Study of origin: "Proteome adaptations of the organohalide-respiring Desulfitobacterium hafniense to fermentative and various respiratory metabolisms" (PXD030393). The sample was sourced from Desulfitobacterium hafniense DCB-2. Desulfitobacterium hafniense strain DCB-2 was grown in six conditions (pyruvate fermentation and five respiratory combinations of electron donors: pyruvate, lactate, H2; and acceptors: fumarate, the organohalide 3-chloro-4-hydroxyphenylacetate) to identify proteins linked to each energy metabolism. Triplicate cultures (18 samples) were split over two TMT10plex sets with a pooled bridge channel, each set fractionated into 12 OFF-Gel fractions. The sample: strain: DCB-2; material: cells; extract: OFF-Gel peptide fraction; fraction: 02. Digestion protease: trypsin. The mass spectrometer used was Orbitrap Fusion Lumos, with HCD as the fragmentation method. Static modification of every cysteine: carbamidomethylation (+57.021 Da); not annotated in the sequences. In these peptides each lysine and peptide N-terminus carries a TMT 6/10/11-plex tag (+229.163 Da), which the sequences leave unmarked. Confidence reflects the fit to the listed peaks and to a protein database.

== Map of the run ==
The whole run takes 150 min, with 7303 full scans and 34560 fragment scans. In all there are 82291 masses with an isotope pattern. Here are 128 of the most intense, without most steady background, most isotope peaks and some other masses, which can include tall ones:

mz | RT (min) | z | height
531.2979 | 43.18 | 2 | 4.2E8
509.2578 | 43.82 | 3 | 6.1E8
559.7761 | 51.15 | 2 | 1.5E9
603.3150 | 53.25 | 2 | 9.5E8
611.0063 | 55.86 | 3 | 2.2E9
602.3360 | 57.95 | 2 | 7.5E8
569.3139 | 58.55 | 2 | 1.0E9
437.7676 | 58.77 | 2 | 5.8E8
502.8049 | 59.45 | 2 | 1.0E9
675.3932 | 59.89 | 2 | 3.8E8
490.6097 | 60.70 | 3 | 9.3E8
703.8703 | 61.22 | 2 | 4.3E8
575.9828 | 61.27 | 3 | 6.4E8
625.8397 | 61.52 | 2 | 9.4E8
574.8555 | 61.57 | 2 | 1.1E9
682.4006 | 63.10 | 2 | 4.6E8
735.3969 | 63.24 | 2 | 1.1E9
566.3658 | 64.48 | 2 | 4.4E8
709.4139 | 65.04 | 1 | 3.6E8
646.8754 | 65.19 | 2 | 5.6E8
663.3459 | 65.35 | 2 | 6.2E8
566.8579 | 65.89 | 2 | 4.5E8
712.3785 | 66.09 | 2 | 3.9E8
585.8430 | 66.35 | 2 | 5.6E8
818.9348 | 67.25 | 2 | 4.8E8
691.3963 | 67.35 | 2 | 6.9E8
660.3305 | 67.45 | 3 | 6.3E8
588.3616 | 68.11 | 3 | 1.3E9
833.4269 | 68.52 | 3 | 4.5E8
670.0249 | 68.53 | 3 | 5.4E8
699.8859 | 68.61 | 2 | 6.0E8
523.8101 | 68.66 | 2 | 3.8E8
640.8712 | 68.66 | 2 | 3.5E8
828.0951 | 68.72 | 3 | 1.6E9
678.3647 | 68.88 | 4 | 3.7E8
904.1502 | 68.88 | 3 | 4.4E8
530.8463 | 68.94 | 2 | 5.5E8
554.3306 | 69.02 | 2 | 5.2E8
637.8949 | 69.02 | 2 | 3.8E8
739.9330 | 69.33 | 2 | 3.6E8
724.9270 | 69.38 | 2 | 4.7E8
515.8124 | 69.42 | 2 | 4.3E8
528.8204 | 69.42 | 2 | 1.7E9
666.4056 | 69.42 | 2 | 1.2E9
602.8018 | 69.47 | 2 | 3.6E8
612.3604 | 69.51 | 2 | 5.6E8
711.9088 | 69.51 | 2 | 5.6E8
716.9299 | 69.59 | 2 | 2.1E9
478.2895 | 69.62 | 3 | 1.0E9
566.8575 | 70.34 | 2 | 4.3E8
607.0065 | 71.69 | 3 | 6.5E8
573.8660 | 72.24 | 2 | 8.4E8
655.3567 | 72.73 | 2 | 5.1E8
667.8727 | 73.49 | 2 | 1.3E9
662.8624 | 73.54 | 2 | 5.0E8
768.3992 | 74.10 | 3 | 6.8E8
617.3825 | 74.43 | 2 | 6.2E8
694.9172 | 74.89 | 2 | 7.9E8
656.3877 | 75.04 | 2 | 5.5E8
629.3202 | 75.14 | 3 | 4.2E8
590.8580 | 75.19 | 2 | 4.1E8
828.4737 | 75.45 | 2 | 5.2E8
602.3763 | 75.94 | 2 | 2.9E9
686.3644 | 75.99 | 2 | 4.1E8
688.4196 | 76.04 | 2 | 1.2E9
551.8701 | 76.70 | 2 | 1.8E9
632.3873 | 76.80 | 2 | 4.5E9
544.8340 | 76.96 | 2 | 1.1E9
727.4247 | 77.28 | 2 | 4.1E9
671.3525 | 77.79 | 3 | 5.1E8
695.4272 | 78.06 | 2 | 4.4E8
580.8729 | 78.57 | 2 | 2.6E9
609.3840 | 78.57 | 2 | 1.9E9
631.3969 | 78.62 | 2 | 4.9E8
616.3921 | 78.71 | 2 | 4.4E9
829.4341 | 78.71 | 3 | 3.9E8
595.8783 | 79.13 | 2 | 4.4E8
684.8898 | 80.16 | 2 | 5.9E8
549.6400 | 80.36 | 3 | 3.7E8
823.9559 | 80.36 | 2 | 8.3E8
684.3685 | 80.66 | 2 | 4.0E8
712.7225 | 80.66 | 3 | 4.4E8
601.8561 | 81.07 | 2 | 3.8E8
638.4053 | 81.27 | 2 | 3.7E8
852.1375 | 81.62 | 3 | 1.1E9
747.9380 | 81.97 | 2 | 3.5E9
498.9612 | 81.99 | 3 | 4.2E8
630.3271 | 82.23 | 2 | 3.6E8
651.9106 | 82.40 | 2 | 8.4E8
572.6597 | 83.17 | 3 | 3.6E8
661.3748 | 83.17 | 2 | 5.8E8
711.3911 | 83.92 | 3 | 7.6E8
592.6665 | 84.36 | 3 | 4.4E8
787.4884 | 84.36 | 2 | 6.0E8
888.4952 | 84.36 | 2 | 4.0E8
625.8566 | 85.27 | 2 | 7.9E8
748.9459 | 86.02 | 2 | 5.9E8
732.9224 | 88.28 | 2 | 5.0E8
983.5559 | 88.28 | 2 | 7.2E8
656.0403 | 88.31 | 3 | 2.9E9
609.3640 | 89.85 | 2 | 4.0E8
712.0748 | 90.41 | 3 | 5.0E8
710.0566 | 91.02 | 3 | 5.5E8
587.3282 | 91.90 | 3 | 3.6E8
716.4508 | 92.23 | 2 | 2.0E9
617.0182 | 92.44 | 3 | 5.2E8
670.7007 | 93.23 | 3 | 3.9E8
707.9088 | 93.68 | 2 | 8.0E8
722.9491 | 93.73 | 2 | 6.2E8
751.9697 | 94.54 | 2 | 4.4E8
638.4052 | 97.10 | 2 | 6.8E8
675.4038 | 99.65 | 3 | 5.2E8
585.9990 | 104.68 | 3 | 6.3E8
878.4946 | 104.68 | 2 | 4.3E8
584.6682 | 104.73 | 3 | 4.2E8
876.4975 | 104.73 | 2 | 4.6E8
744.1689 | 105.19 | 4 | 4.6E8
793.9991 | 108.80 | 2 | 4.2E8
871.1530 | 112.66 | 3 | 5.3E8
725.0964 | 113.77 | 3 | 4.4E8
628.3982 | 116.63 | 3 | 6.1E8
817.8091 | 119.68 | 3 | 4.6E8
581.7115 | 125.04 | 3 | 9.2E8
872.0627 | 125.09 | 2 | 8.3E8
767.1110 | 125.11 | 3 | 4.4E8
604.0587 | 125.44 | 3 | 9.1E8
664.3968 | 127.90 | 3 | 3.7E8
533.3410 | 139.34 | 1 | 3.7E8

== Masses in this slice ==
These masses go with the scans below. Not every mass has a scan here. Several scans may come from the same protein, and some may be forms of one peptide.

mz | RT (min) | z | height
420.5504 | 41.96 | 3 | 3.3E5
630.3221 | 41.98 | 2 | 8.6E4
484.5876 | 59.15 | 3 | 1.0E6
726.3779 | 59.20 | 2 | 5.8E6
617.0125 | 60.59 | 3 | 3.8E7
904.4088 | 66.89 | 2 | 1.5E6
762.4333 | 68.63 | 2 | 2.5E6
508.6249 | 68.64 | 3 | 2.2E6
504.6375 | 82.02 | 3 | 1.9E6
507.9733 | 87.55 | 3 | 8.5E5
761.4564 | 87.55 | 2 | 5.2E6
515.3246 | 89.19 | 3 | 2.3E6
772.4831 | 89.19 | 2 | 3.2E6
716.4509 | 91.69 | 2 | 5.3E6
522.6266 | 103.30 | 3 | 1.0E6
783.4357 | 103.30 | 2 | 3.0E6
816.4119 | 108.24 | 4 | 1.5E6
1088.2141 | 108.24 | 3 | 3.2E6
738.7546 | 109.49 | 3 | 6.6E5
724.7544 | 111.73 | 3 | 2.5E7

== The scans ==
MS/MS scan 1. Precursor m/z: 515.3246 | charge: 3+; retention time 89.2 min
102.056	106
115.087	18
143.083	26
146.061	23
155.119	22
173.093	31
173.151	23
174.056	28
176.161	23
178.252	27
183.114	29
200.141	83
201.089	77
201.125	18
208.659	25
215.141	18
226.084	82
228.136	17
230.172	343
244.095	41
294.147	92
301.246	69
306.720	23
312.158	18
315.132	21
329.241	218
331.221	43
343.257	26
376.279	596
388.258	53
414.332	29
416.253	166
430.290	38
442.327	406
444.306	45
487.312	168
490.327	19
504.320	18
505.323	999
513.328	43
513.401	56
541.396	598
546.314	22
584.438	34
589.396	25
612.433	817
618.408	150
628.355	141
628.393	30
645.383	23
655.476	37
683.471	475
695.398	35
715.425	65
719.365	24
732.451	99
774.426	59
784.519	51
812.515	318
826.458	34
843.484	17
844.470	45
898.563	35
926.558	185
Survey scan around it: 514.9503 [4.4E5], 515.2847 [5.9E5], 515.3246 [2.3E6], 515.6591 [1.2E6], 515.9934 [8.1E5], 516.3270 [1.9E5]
Candidate: VLVAAENIEK
Assignment confidence: 0.99
Source protein: UvrABC system protein B (uvrB, B8FYX8)
Annotated peaks: 102.056 immonium E, 115.087 int AA-CO, 143.083 int AA, 173.093 int AE-CO, 200.141 int NI-CO, 201.089 int AE, 226.084 int EN-H2O, 228.136 int NI, 230.172 whole tag, 244.095 int EN, 301.246 a1, 315.132 int AEN, 329.241 b1, 376.279 y1, 414.332 a2, 442.327 b2, 487.312 y2-H2O, 505.323 y2, 513.401 a3, 541.396 b3, 584.438 a4, 612.433 b4, 618.408 y3, 655.476 a5, 683.471 b5, 715.425 y4-NH3, 732.451 y4, 784.519 a6, 812.515 b6, 843.484 y5-H2O, 844.470 y5-NH3, 898.563 a7, 926.558 b7

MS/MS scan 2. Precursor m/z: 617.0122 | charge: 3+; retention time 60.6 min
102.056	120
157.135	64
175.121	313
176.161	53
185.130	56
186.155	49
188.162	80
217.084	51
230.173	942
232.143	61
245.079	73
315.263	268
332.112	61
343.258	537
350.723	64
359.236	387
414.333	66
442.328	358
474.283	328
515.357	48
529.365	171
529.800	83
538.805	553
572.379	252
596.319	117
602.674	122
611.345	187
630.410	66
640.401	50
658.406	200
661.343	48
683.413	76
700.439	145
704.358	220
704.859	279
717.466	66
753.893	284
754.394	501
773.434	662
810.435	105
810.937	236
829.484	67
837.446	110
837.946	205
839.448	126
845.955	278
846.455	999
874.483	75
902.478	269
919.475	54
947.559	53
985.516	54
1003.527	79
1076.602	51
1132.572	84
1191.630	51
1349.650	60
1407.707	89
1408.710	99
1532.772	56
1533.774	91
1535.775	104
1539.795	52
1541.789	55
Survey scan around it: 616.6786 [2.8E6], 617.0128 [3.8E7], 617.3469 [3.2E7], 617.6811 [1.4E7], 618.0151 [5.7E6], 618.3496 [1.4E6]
Candidate: LVSEDETEQGKR
Assignment confidence: 0.99
Source protein: 3-dehydroquinate synthase (aroB, B8FQ90)
Annotated peaks: 102.056 immonium E, 175.121 y1, 217.084 int SE, 230.173 whole tag, 245.079 int ED, 315.263 a1, 332.112 int SED, 343.258 b1, 350.723 y4-NH3²⁺, 359.236 y4²⁺, 414.333 a2, 442.328 b2, 474.283 y6²⁺, 515.357 y2-NH3, 529.365 b3, 529.800 y7-H2O²⁺, 538.805 y7²⁺, 572.379 y3-NH3, 596.319 y8²⁺, 611.345 p-NH3³⁺, 630.410 a4, 658.406 b4, 700.439 y4-NH3, 704.358 y10²⁺, 704.859 y10²⁺ 13C, 717.466 y4, 753.893 y11²⁺, 754.394 y11²⁺ 13C, 773.434 b5, 829.484 y5-NH3, 874.483 a6, 902.478 b6, 947.559 y6, 985.516 b7-H2O, 1003.527 b7, 1076.602 y7, 1132.572 b8, 1191.630 y8, 1407.707 y10, 1408.710 y10 13C

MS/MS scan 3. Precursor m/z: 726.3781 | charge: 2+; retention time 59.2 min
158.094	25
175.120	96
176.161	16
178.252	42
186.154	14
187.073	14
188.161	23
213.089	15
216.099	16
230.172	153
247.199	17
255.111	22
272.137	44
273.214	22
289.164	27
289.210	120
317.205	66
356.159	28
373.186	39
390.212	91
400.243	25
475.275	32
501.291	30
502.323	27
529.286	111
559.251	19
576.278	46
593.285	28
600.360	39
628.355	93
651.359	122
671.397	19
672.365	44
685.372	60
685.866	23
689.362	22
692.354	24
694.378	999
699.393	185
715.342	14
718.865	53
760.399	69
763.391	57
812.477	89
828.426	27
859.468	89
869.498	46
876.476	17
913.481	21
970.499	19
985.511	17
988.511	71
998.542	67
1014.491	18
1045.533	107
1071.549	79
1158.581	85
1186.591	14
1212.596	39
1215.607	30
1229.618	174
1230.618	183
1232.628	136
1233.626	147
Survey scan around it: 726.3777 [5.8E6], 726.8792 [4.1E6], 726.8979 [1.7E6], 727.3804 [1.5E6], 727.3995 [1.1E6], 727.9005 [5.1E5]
Candidate: SM(+15.99)EVAIGETNR
Assignment confidence: 0.99
Source protein: UvrABC system protein B (uvrB, B8FYX8)
Annotated peaks: 158.094 y1-NH3, 175.120 y1, 230.172 whole tag, 272.137 y2-NH3, 289.164 y2, 289.210 a1, 317.205 b1, 373.186 y3-NH3, 390.212 y3, 400.243 b2-CH4SO, 529.286 b3-CH4SO, 559.251 y5-NH3, 576.278 y5, 593.285 b3, 628.355 b4-CH4SO, 689.362 y6, 692.354 b4, 694.378 p-CH4SO²⁺, 699.393 b5-CH4SO, 760.399 y7, 763.391 b5, 812.477 b6-CH4SO, 859.468 y8, 869.498 b7-CH4SO, 876.476 b6, 970.499 y9-H2O, 988.511 y9, 998.542 b8-CH4SO, 1071.549 y10-CH4SO

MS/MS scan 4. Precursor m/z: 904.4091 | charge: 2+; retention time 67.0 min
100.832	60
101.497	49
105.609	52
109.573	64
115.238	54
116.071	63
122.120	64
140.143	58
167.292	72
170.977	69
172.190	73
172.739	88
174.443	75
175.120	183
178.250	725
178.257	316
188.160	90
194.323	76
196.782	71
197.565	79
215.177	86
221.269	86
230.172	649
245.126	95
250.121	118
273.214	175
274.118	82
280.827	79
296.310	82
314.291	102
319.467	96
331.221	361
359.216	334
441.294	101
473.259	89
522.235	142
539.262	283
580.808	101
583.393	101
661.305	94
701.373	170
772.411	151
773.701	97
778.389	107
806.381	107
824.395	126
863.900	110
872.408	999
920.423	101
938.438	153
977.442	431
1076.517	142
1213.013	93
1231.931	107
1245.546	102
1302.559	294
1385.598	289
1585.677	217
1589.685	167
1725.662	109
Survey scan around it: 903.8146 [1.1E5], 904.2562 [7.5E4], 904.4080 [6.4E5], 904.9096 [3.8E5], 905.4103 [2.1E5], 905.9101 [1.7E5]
Candidate: EM(+15.99)GFCNGVENYSR
Assignment confidence: 0.95
Source protein: UvrABC system protein B (uvrB, B8FYX8)
Annotated peaks: 175.120 y1, 230.172 whole tag, 245.126 y2-NH3, 331.221 a1, 359.216 b1, 522.235 y4-NH3, 539.262 y4, 806.381 y7-H2O, 824.395 y7, 872.408 p-CH4SO²⁺, 920.423 y8-H2O, 938.438 y8, 977.442 b7-CH4SO, 1076.517 b8-CH4SO, 1245.546 y10, 1302.559 y11, 1385.598 y12-CH4SO

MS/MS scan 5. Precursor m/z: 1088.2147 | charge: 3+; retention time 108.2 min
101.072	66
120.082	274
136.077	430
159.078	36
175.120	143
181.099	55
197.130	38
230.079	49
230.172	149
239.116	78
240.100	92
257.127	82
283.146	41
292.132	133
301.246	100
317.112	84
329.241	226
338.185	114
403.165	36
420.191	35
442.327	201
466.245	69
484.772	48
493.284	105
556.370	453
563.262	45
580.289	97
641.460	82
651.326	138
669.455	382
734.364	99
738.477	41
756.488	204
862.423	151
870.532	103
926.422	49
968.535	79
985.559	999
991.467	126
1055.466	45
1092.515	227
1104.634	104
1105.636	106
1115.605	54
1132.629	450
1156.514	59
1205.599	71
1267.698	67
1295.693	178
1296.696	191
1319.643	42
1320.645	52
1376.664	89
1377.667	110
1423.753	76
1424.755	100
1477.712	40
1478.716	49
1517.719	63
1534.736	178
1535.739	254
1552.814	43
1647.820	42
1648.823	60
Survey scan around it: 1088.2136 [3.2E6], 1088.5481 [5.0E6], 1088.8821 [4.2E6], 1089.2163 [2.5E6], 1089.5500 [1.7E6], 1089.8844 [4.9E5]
Candidate: VLNLSNDFYQQIGTGNLTEQM(+15.99)ANQYR
Assignment confidence: 0.99
Source protein: Methyl-accepting chemotaxis sensory transducer (Dhaf_0686, B8FVW4)
Annotated peaks: 101.072 immonium Q, 120.082 immonium F, 136.077 immonium Y, 159.078 int GT, 175.120 y1, 230.079 int ND, 230.172 whole tag, 257.127 int QQ, 292.132 int YQ, 301.246 a1, 317.112 int SND, 329.241 b1, 338.185 y2, 420.191 int YQQ, 442.327 b2, 466.245 y3, 556.370 b3, 563.262 y4-NH3, 580.289 y4, 641.460 a4, 651.326 y5, 669.455 b4, 734.364 y6-CH4SO, 738.477 b5-H2O, 756.488 b5, 862.423 y7-CH4SO, 870.532 b6, 926.422 y7, 968.535 b7-NH3, 985.559 b7, 991.467 y8-CH4SO, 1055.466 y8, 1092.515 y9-CH4SO, 1104.634 a8, 1105.636 a8 13C, 1115.605 b8-NH3, 1132.629 b8, 1156.514 y9, 1205.599 y10-CH4SO, 1267.698 a9, 1295.693 b9, 1296.696 b9 13C, 1319.643 y11-CH4SO, 1320.645 y11-CH4SO 13C, 1376.664 y12-CH4SO, 1377.667 y12-CH4SO 13C, 1423.753 b10, 1424.755 b10 13C, 1477.712 y13-CH4SO, 1478.716 y13-CH4SO 13C, 1534.736 y14-CH4SO, 1535.739 y14-CH4SO 13C, 1647.820 y15-CH4SO, 1648.823 y15-CH4SO 13C

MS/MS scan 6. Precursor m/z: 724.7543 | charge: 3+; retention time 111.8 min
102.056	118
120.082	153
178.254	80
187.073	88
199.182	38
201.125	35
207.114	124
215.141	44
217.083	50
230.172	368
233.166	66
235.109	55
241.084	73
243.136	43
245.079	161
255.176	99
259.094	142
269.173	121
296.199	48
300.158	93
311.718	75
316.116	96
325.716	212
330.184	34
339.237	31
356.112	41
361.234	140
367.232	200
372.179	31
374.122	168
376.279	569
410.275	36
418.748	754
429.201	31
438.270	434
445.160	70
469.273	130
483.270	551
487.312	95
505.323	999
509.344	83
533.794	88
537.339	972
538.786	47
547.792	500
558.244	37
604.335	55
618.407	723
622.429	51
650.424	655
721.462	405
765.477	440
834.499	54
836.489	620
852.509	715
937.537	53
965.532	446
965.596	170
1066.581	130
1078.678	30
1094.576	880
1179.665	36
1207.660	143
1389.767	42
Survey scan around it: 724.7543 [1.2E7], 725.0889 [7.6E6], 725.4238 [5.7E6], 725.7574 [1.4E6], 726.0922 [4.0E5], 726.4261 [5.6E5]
Candidate: HAVIADEELLSFIEK
Assignment confidence: 0.99
Source protein: 3-dehydroquinate synthase (aroB, B8FQ90)
Annotated peaks: 102.056 immonium E, 120.082 immonium F, 187.073 int AD, 201.125 int LS, 207.114 int SF-CO, 215.141 int EL-CO, 217.083 int DE-CO, 230.172 whole tag, 235.109 int SF, 241.084 int EE-H2O, 243.136 int EL, 245.079 int DE, 259.094 int EE, 269.173 b3²⁺, 300.158 int IAD, 316.116 int ADE, 325.716 b4²⁺, 339.237 a1, 356.112 int DEE-H2O, 361.234 b5²⁺, 367.232 b1, 372.179 int EEL, 374.122 int DEE, 376.279 y1, 410.275 a2, 418.748 b6²⁺, 429.201 int IADE, 438.270 b2, 445.160 int ADEE, 483.270 b7²⁺, 487.312 y2-H2O, 505.323 y2, 509.344 a3, 537.339 b3, 538.786 b8-H2O²⁺, 547.792 b8²⁺, 604.335 b9²⁺, 618.407 y3, 622.429 a4, 650.424 b4, 721.462 b5, 765.477 y4, 834.499 y5-H2O, 836.489 b6, 852.509 y5, 937.537 a7, 965.532 b7, 965.596 y6, 1066.581 a8, 1078.678 y7, 1094.576 b8, 1179.665 a9, 1207.660 b9, 1389.767 b11-H2O

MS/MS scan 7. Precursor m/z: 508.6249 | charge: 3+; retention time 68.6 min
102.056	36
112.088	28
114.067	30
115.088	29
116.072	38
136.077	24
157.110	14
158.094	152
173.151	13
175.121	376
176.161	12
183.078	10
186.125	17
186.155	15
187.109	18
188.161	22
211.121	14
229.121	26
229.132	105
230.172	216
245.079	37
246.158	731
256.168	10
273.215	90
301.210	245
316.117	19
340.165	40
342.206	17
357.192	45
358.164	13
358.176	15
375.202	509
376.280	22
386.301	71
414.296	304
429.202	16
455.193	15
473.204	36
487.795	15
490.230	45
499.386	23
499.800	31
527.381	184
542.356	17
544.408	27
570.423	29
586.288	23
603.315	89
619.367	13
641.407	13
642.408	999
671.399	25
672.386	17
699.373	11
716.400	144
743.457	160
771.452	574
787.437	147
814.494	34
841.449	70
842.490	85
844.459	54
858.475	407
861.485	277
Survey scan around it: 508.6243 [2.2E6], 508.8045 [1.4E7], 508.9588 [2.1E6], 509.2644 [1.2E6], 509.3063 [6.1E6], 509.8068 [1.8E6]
Candidate: AIQEAYNEK
Assignment confidence: 0.90
Source protein: UvrABC system protein B (uvrB, B8FYX8)
Annotated peaks: 102.056 immonium E, 136.077 immonium Y, 230.172 whole tag, 273.215 a1, 301.210 b1, 376.280 y1, 386.301 a2, 414.296 b2, 542.356 b3, 619.367 y3, 671.399 b4

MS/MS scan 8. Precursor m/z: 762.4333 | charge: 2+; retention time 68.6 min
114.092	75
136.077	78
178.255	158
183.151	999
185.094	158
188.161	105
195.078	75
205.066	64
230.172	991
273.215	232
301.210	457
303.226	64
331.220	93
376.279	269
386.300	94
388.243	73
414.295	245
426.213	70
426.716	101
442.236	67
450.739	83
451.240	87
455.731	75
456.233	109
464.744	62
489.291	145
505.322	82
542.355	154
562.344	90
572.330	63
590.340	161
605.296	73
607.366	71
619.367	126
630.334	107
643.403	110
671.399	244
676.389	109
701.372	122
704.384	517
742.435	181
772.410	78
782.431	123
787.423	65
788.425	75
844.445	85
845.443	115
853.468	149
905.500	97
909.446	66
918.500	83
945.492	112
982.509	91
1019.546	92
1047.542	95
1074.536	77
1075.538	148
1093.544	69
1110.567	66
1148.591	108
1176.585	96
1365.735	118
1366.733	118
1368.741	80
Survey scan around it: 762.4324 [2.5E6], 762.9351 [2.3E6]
Same neutral mass as scan 7, in a different charge state and at about the same time. Recurring here: that scan's b1, b2, b3, b4, y1 and y3.
Candidate: AIQEAYNEK
Assignment confidence: 0.99
Source protein: UvrABC system protein B (uvrB, B8FYX8)
Annotated peaks: 136.077 immonium Y, 230.172 whole tag, 273.215 a1, 301.210 b1, 376.279 y1, 386.300 a2, 414.295 b2, 442.236 int IQEA, 505.322 y2, 542.355 b3, 619.367 y3, 643.403 a4, 671.399 b4, 742.435 b5, 782.431 y4, 853.468 y5, 905.500 b6, 982.509 y6, 1019.546 b7, 1093.544 y7-NH3, 1110.567 y7, 1148.591 b8

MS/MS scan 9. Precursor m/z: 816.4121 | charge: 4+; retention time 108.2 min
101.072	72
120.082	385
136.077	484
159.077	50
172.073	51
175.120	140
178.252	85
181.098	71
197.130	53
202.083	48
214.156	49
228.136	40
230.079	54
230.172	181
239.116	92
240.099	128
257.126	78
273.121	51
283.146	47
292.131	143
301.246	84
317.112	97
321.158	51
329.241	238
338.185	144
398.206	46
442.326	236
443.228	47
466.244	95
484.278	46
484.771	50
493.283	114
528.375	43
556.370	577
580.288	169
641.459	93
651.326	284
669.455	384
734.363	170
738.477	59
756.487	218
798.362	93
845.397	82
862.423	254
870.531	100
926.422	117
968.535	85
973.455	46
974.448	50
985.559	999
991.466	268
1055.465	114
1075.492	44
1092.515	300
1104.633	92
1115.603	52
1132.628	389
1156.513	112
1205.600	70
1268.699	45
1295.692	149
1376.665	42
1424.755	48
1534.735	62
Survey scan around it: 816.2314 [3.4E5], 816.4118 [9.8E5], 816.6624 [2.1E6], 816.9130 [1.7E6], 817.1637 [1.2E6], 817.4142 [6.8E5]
Same neutral mass as scan 5, in a different charge state and at about the same time. Recurring here: scan 5's y1, y2, y3, y4, y5, y7, y8 and y9.
Candidate: VLNLSNDFYQQIGTGNLTEQM(+15.99)ANQYR
Assignment confidence: 0.99
Source protein: Methyl-accepting chemotaxis sensory transducer (Dhaf_0686, B8FVW4)
Annotated peaks: 101.072 immonium Q, 120.082 immonium F, 136.077 immonium Y, 159.077 int GT, 172.073 int GN, 175.120 y1, 202.083 int SN, 228.136 int LN, 230.079 int ND, 230.172 whole tag, 257.126 int QQ, 273.121 int TGN, 292.131 int YQ, 301.246 a1, 317.112 int SND, 321.158 y2-NH3, 329.241 b1, 338.185 y2, 442.326 b2, 466.244 y3, 528.375 a3, 556.370 b3, 580.288 y4, 641.459 a4, 651.326 y5, 669.455 b4, 734.363 y6-CH4SO, 738.477 b5-H2O, 756.487 b5, 798.362 y6, 862.423 y7-CH4SO, 870.531 b6, 926.422 y7, 968.535 b7-NH3, 985.559 b7, 991.466 y8-CH4SO, 1055.465 y8, 1092.515 y9-CH4SO, 1104.633 a8, 1115.603 b8-NH3, 1132.628 b8, 1156.513 y9, 1205.600 y10-CH4SO, 1295.692 b9, 1376.665 y12-CH4SO, 1534.735 y14-CH4SO

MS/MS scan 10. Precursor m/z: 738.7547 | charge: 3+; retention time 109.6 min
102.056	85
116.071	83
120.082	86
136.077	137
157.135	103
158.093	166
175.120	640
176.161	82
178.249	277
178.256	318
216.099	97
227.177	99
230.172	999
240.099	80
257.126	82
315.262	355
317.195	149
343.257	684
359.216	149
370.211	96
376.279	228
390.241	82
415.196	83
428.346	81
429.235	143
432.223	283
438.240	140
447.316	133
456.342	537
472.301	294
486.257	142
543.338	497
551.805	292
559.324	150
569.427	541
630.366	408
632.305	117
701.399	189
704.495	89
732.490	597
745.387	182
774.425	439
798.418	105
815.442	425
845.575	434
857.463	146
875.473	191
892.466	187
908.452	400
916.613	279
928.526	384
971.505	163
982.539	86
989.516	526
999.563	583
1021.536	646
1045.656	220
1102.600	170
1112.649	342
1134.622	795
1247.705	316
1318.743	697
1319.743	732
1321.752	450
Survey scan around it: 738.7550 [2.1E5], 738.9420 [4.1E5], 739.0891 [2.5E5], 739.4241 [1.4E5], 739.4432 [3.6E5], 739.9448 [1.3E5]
Candidate: TISDQTNLLALNAAIEAAR
Assignment confidence: 0.98
Source protein: a variant or close relative of Methyl-accepting chemotaxis sensory transducer (Dhaf_0686, B8FVW4)
Annotated peaks: 102.056 immonium E, 158.093 y1-NH3, 175.120 y1, 230.172 whole tag, 257.126 int NAA, 317.195 y3, 370.211 int ALNA, 559.324 y5, 630.366 y6, 701.399 y7, 774.425 b5, 798.418 y8-NH3, 815.442 y8, 857.463 b6-H2O, 875.473 b6, 928.526 y9, 971.505 b7-H2O, 982.539 y10-NH3, 989.516 b7, 999.563 y10, 1102.600 b8, 1112.649 y11

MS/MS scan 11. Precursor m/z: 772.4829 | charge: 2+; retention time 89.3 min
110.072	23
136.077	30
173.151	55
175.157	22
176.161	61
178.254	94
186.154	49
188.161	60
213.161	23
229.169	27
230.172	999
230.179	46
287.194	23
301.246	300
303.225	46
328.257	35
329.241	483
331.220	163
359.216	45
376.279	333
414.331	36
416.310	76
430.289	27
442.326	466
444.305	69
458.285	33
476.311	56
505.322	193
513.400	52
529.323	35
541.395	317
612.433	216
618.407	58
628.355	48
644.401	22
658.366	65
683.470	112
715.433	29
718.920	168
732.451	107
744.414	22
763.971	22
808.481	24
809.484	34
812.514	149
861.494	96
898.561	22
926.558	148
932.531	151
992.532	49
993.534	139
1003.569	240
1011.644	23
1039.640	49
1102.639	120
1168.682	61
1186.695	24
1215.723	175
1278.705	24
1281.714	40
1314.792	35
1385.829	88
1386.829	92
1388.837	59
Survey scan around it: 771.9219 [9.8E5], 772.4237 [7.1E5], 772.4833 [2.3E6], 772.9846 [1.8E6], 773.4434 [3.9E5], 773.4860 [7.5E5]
The same neutral mass as scan 1, at another charge and at about the same time. Recurring here: that scan's b4, b5, b6, b7, y1, y2, y3 and y4.
Candidate: VLVAAENIEK
Assignment confidence: 0.99
Source protein: UvrABC system protein B (uvrB, B8FYX8)
Annotated peaks: 213.161 int LV, 230.172 whole tag, 301.246 a1, 329.241 b1, 376.279 y1, 414.331 a2, 442.326 b2, 505.322 y2, 513.400 a3, 541.395 b3, 612.433 b4, 618.407 y3, 683.470 b5, 732.451 y4, 763.971 p-NH3²⁺, 812.514 b6, 861.494 y5, 898.561 a7, 926.558 b7, 932.531 y6, 1003.569 y7, 1011.644 a8, 1039.640 b8, 1102.639 y8, 1168.682 b9, 1215.723 y9

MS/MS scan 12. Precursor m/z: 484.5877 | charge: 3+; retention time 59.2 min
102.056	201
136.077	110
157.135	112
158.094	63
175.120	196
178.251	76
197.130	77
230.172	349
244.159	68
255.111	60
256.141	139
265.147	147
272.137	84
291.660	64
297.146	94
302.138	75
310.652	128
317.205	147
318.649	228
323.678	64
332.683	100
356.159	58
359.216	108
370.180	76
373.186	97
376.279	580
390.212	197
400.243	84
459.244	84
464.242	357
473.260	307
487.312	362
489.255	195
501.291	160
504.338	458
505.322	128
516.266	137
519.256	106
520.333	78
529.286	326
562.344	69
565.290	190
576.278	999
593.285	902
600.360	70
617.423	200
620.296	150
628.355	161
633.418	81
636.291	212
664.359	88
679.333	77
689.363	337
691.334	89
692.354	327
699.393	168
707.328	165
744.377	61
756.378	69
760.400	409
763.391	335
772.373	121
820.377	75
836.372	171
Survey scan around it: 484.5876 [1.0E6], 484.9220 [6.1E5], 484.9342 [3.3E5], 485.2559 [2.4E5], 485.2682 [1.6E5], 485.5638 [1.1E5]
Same neutral mass as scan 3, at another charge and at about the same time. Shared peaks include scan 3's b3, b4, b5, y1, y3, y5, y6 and y7.
Candidate: SM(+15.99)EVAIGETNR
Assignment confidence: 0.99
Source protein: UvrABC system protein B (uvrB, B8FYX8)
Annotated peaks: 102.056 immonium E, 158.094 y1-NH3, 175.120 y1, 230.172 whole tag, 272.137 y2-NH3, 317.205 b1, 373.186 y3-NH3, 390.212 y3, 400.243 b2-CH4SO, 464.242 b2, 519.256 y4, 529.286 b3-CH4SO, 565.290 a3, 576.278 y5, 593.285 b3, 628.355 b4-CH4SO, 664.359 a4, 689.363 y6, 692.354 b4, 699.393 b5-CH4SO, 760.400 y7, 763.391 b5

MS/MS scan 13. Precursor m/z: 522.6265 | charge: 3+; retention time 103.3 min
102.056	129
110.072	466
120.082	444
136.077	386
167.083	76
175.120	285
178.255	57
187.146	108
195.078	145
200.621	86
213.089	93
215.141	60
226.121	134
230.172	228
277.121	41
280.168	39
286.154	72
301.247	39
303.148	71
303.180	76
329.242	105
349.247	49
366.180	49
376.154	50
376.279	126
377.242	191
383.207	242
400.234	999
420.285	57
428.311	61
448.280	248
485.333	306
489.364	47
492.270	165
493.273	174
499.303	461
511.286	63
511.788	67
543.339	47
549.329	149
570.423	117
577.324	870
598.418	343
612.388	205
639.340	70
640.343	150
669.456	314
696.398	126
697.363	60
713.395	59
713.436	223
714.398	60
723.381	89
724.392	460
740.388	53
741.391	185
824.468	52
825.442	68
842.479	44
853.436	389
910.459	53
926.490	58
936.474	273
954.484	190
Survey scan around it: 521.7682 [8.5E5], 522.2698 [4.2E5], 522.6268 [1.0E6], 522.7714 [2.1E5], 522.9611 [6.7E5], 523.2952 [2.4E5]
Candidate: FAEFETLVPQR
Assignment confidence: 0.99
Source protein: UvrABC system protein B (uvrB, B8FYX8)
Annotated peaks: 102.056 immonium E, 120.082 immonium F, 175.120 y1, 187.146 int TL-CO, 200.621 y3²⁺, 215.141 int TL, 226.121 int PQ, 230.172 whole tag, 277.121 int EF, 286.154 y2-NH3, 303.180 y2, 349.247 a1, 377.242 b1, 383.207 y3-NH3, 400.234 y3, 420.285 a2, 448.280 b2, 499.303 y4, 549.329 a3, 577.324 b3, 612.388 y5, 696.398 a4, 713.436 y6, 724.392 b4, 824.468 y7-H2O, 825.442 a5, 842.479 y7, 853.436 b5, 926.490 a6, 936.474 b6-H2O, 954.484 b6

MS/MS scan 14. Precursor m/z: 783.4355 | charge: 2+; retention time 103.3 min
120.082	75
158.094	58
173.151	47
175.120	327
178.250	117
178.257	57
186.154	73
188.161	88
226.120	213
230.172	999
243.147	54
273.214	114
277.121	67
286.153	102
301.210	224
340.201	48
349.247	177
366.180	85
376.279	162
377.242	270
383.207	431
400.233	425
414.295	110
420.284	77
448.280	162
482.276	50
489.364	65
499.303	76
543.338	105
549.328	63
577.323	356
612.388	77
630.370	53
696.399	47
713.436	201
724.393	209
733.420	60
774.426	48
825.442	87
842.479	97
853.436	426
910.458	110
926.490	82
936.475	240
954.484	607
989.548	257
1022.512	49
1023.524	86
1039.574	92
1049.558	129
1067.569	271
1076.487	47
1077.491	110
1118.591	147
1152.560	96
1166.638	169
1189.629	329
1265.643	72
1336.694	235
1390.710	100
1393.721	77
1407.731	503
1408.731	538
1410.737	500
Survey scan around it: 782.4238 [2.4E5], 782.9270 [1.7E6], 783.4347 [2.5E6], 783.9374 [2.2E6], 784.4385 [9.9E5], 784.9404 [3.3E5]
The same neutral mass as scan 13, in a different charge state and at about the same time. The peaks in common include scan 13's b5, b6, y1, y3, y4, y5, y6 and y7.
Candidate: FAEFETLVPQR
Assignment confidence: 0.99
Source protein: UvrABC system protein B (uvrB, B8FYX8)
Annotated peaks: 120.082 immonium F, 158.094 y1-NH3, 175.120 y1, 226.120 int PQ, 230.172 whole tag, 277.121 int EF, 286.153 y2-NH3, 349.247 a1, 377.242 b1, 383.207 y3-NH3, 400.233 y3, 420.284 a2, 448.280 b2, 482.276 y4-NH3, 499.303 y4, 549.328 a3, 577.323 b3, 612.388 y5, 696.399 a4, 713.436 y6, 724.393 b4, 774.426 p-H2O²⁺, 825.442 a5, 842.479 y7, 853.436 b5, 926.490 a6, 936.475 b6-H2O, 954.484 b6, 989.548 y8, 1039.574 a7, 1049.558 b7-H2O, 1067.569 b7, 1118.591 y9, 1166.638 b8, 1189.629 y10

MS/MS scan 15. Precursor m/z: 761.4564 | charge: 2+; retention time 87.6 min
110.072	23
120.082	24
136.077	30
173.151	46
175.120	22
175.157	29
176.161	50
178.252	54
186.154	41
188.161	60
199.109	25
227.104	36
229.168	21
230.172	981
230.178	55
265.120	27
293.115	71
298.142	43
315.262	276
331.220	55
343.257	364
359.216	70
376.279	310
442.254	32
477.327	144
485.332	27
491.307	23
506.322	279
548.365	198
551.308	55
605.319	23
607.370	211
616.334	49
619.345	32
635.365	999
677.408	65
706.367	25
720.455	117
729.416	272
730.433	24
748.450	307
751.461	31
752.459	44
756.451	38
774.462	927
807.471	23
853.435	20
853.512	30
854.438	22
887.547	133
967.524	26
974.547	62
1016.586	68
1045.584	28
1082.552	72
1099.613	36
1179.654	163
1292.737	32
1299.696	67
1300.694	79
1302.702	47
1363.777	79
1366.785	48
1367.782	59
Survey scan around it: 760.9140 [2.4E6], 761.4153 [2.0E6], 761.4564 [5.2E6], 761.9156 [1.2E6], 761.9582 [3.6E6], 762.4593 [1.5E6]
Candidate: IYEIPEATK
Assignment confidence: 0.99
Source protein: UvrABC system protein B (uvrB, B8FYX8)
Annotated peaks: 136.077 immonium Y, 199.109 int PE-CO, 227.104 int PE, 230.172 whole tag, 265.120 int YE-CO, 293.115 int YE, 298.142 int PEA, 315.262 a1, 343.257 b1, 376.279 y1, 477.327 y2, 506.322 b2, 548.365 y3, 607.370 a3, 635.365 b3, 677.408 y4, 720.455 a4, 730.433 b4-H2O, 748.450 b4, 756.451 y5-H2O, 774.462 y5, 887.547 y6, 974.547 b6, 1016.586 y7, 1045.584 b7, 1179.654 y8

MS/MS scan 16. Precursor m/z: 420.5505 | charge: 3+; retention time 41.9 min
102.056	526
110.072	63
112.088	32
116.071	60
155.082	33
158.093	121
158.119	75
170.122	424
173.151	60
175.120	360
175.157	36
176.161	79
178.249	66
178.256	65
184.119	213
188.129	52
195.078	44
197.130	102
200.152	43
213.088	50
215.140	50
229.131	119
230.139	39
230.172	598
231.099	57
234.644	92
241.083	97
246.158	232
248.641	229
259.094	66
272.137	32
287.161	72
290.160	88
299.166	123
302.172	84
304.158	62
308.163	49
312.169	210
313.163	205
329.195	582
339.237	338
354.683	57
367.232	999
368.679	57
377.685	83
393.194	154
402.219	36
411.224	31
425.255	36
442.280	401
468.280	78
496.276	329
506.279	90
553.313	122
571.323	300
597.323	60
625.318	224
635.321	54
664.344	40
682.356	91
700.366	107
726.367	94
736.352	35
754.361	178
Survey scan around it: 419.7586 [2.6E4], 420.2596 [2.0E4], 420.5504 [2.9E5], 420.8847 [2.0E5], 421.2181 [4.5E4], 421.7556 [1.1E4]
Candidate: HQ(+0.98)EEIM(+15.99)AR
Assignment confidence: 0.99
Source protein: 3-dehydroquinate synthase (aroB, B8FQ90)
Annotated peaks: 102.056 immonium E, 110.072 immonium H, 112.088 immonium R-NH3, 158.093 y1-NH3, 175.120 y1, 184.119 b1²⁺, 229.131 y2-NH3, 230.172 whole tag, 231.099 int Q(+0.98)E-CO, 241.083 int Q(+0.98)E-H2O, 246.158 y2, 248.641 b2²⁺, 259.094 int Q(+0.98)E, 304.158 b3-H2O²⁺, 313.163 b3²⁺, 329.195 y3-CH4SO, 339.237 a1, 367.232 b1, 368.679 b4-H2O²⁺, 377.685 b4²⁺, 393.194 y3, 442.280 y4-CH4SO, 468.280 a2, 496.276 b2, 506.279 y4, 571.323 y5-CH4SO, 597.323 a3, 625.318 b3, 635.321 y5, 700.366 y6-CH4SO, 726.367 a4, 736.352 b4-H2O, 754.361 b4

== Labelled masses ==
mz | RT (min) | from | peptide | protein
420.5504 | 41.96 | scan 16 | HQ(+0.98)EEIM(+15.99)AR | aroB
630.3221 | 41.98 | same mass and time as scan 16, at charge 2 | HQ(+0.98)EEIM(+15.99)AR | aroB
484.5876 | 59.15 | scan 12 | SM(+15.99)EVAIGETNR | uvrB
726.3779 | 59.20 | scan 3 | SM(+15.99)EVAIGETNR | uvrB
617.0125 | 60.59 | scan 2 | LVSEDETEQGKR | aroB
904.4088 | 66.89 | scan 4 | EM(+15.99)GFCNGVENYSR | uvrB
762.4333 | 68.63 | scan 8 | AIQEAYNEK | uvrB
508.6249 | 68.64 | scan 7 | AIQEAYNEK | uvrB
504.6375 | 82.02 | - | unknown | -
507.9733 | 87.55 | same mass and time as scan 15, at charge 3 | IYEIPEATK | uvrB
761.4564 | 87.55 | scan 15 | IYEIPEATK | uvrB
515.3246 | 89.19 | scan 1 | VLVAAENIEK | uvrB
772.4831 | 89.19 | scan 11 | VLVAAENIEK | uvrB
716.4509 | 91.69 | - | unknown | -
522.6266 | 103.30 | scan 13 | FAEFETLVPQR | uvrB
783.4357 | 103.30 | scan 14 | FAEFETLVPQR | uvrB
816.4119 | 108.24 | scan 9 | VLNLSNDFYQQIGTGNLTEQM(+15.99)ANQYR | Methyl-accepting chemotaxis sensory transducer (B8FVW4)
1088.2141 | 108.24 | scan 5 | VLNLSNDFYQQIGTGNLTEQM(+15.99)ANQYR | Methyl-accepting chemotaxis sensory transducer (B8FVW4)
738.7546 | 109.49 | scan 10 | TISDQTNLLALNAAIEAAR | a variant or close relative of Methyl-accepting chemotaxis sensory transducer (B8FVW4)
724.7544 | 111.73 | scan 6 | HAVIADEELLSFIEK | aroB

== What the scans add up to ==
- Scans 1, 3, 4, 7, 8, 11, 12, 13, 14 and 15: 6 peptides of UvrABC system protein B (uvrB, B8FYX8). These scans cover residues 254-263, 297-309, 377-387, 557-567, 570-578 and 590-598 of its 683 residues.
- Scans 2, 6 and 16: 3 peptides of 3-dehydroquinate synthase (aroB, B8FQ90). These scans cover residues 188-210 and 229-240 of its 360 residues.
- Scans 5, 9 and 10: 2 peptides of Methyl-accepting chemotaxis sensory transducer (Dhaf_0686, B8FVW4) or of its close relatives.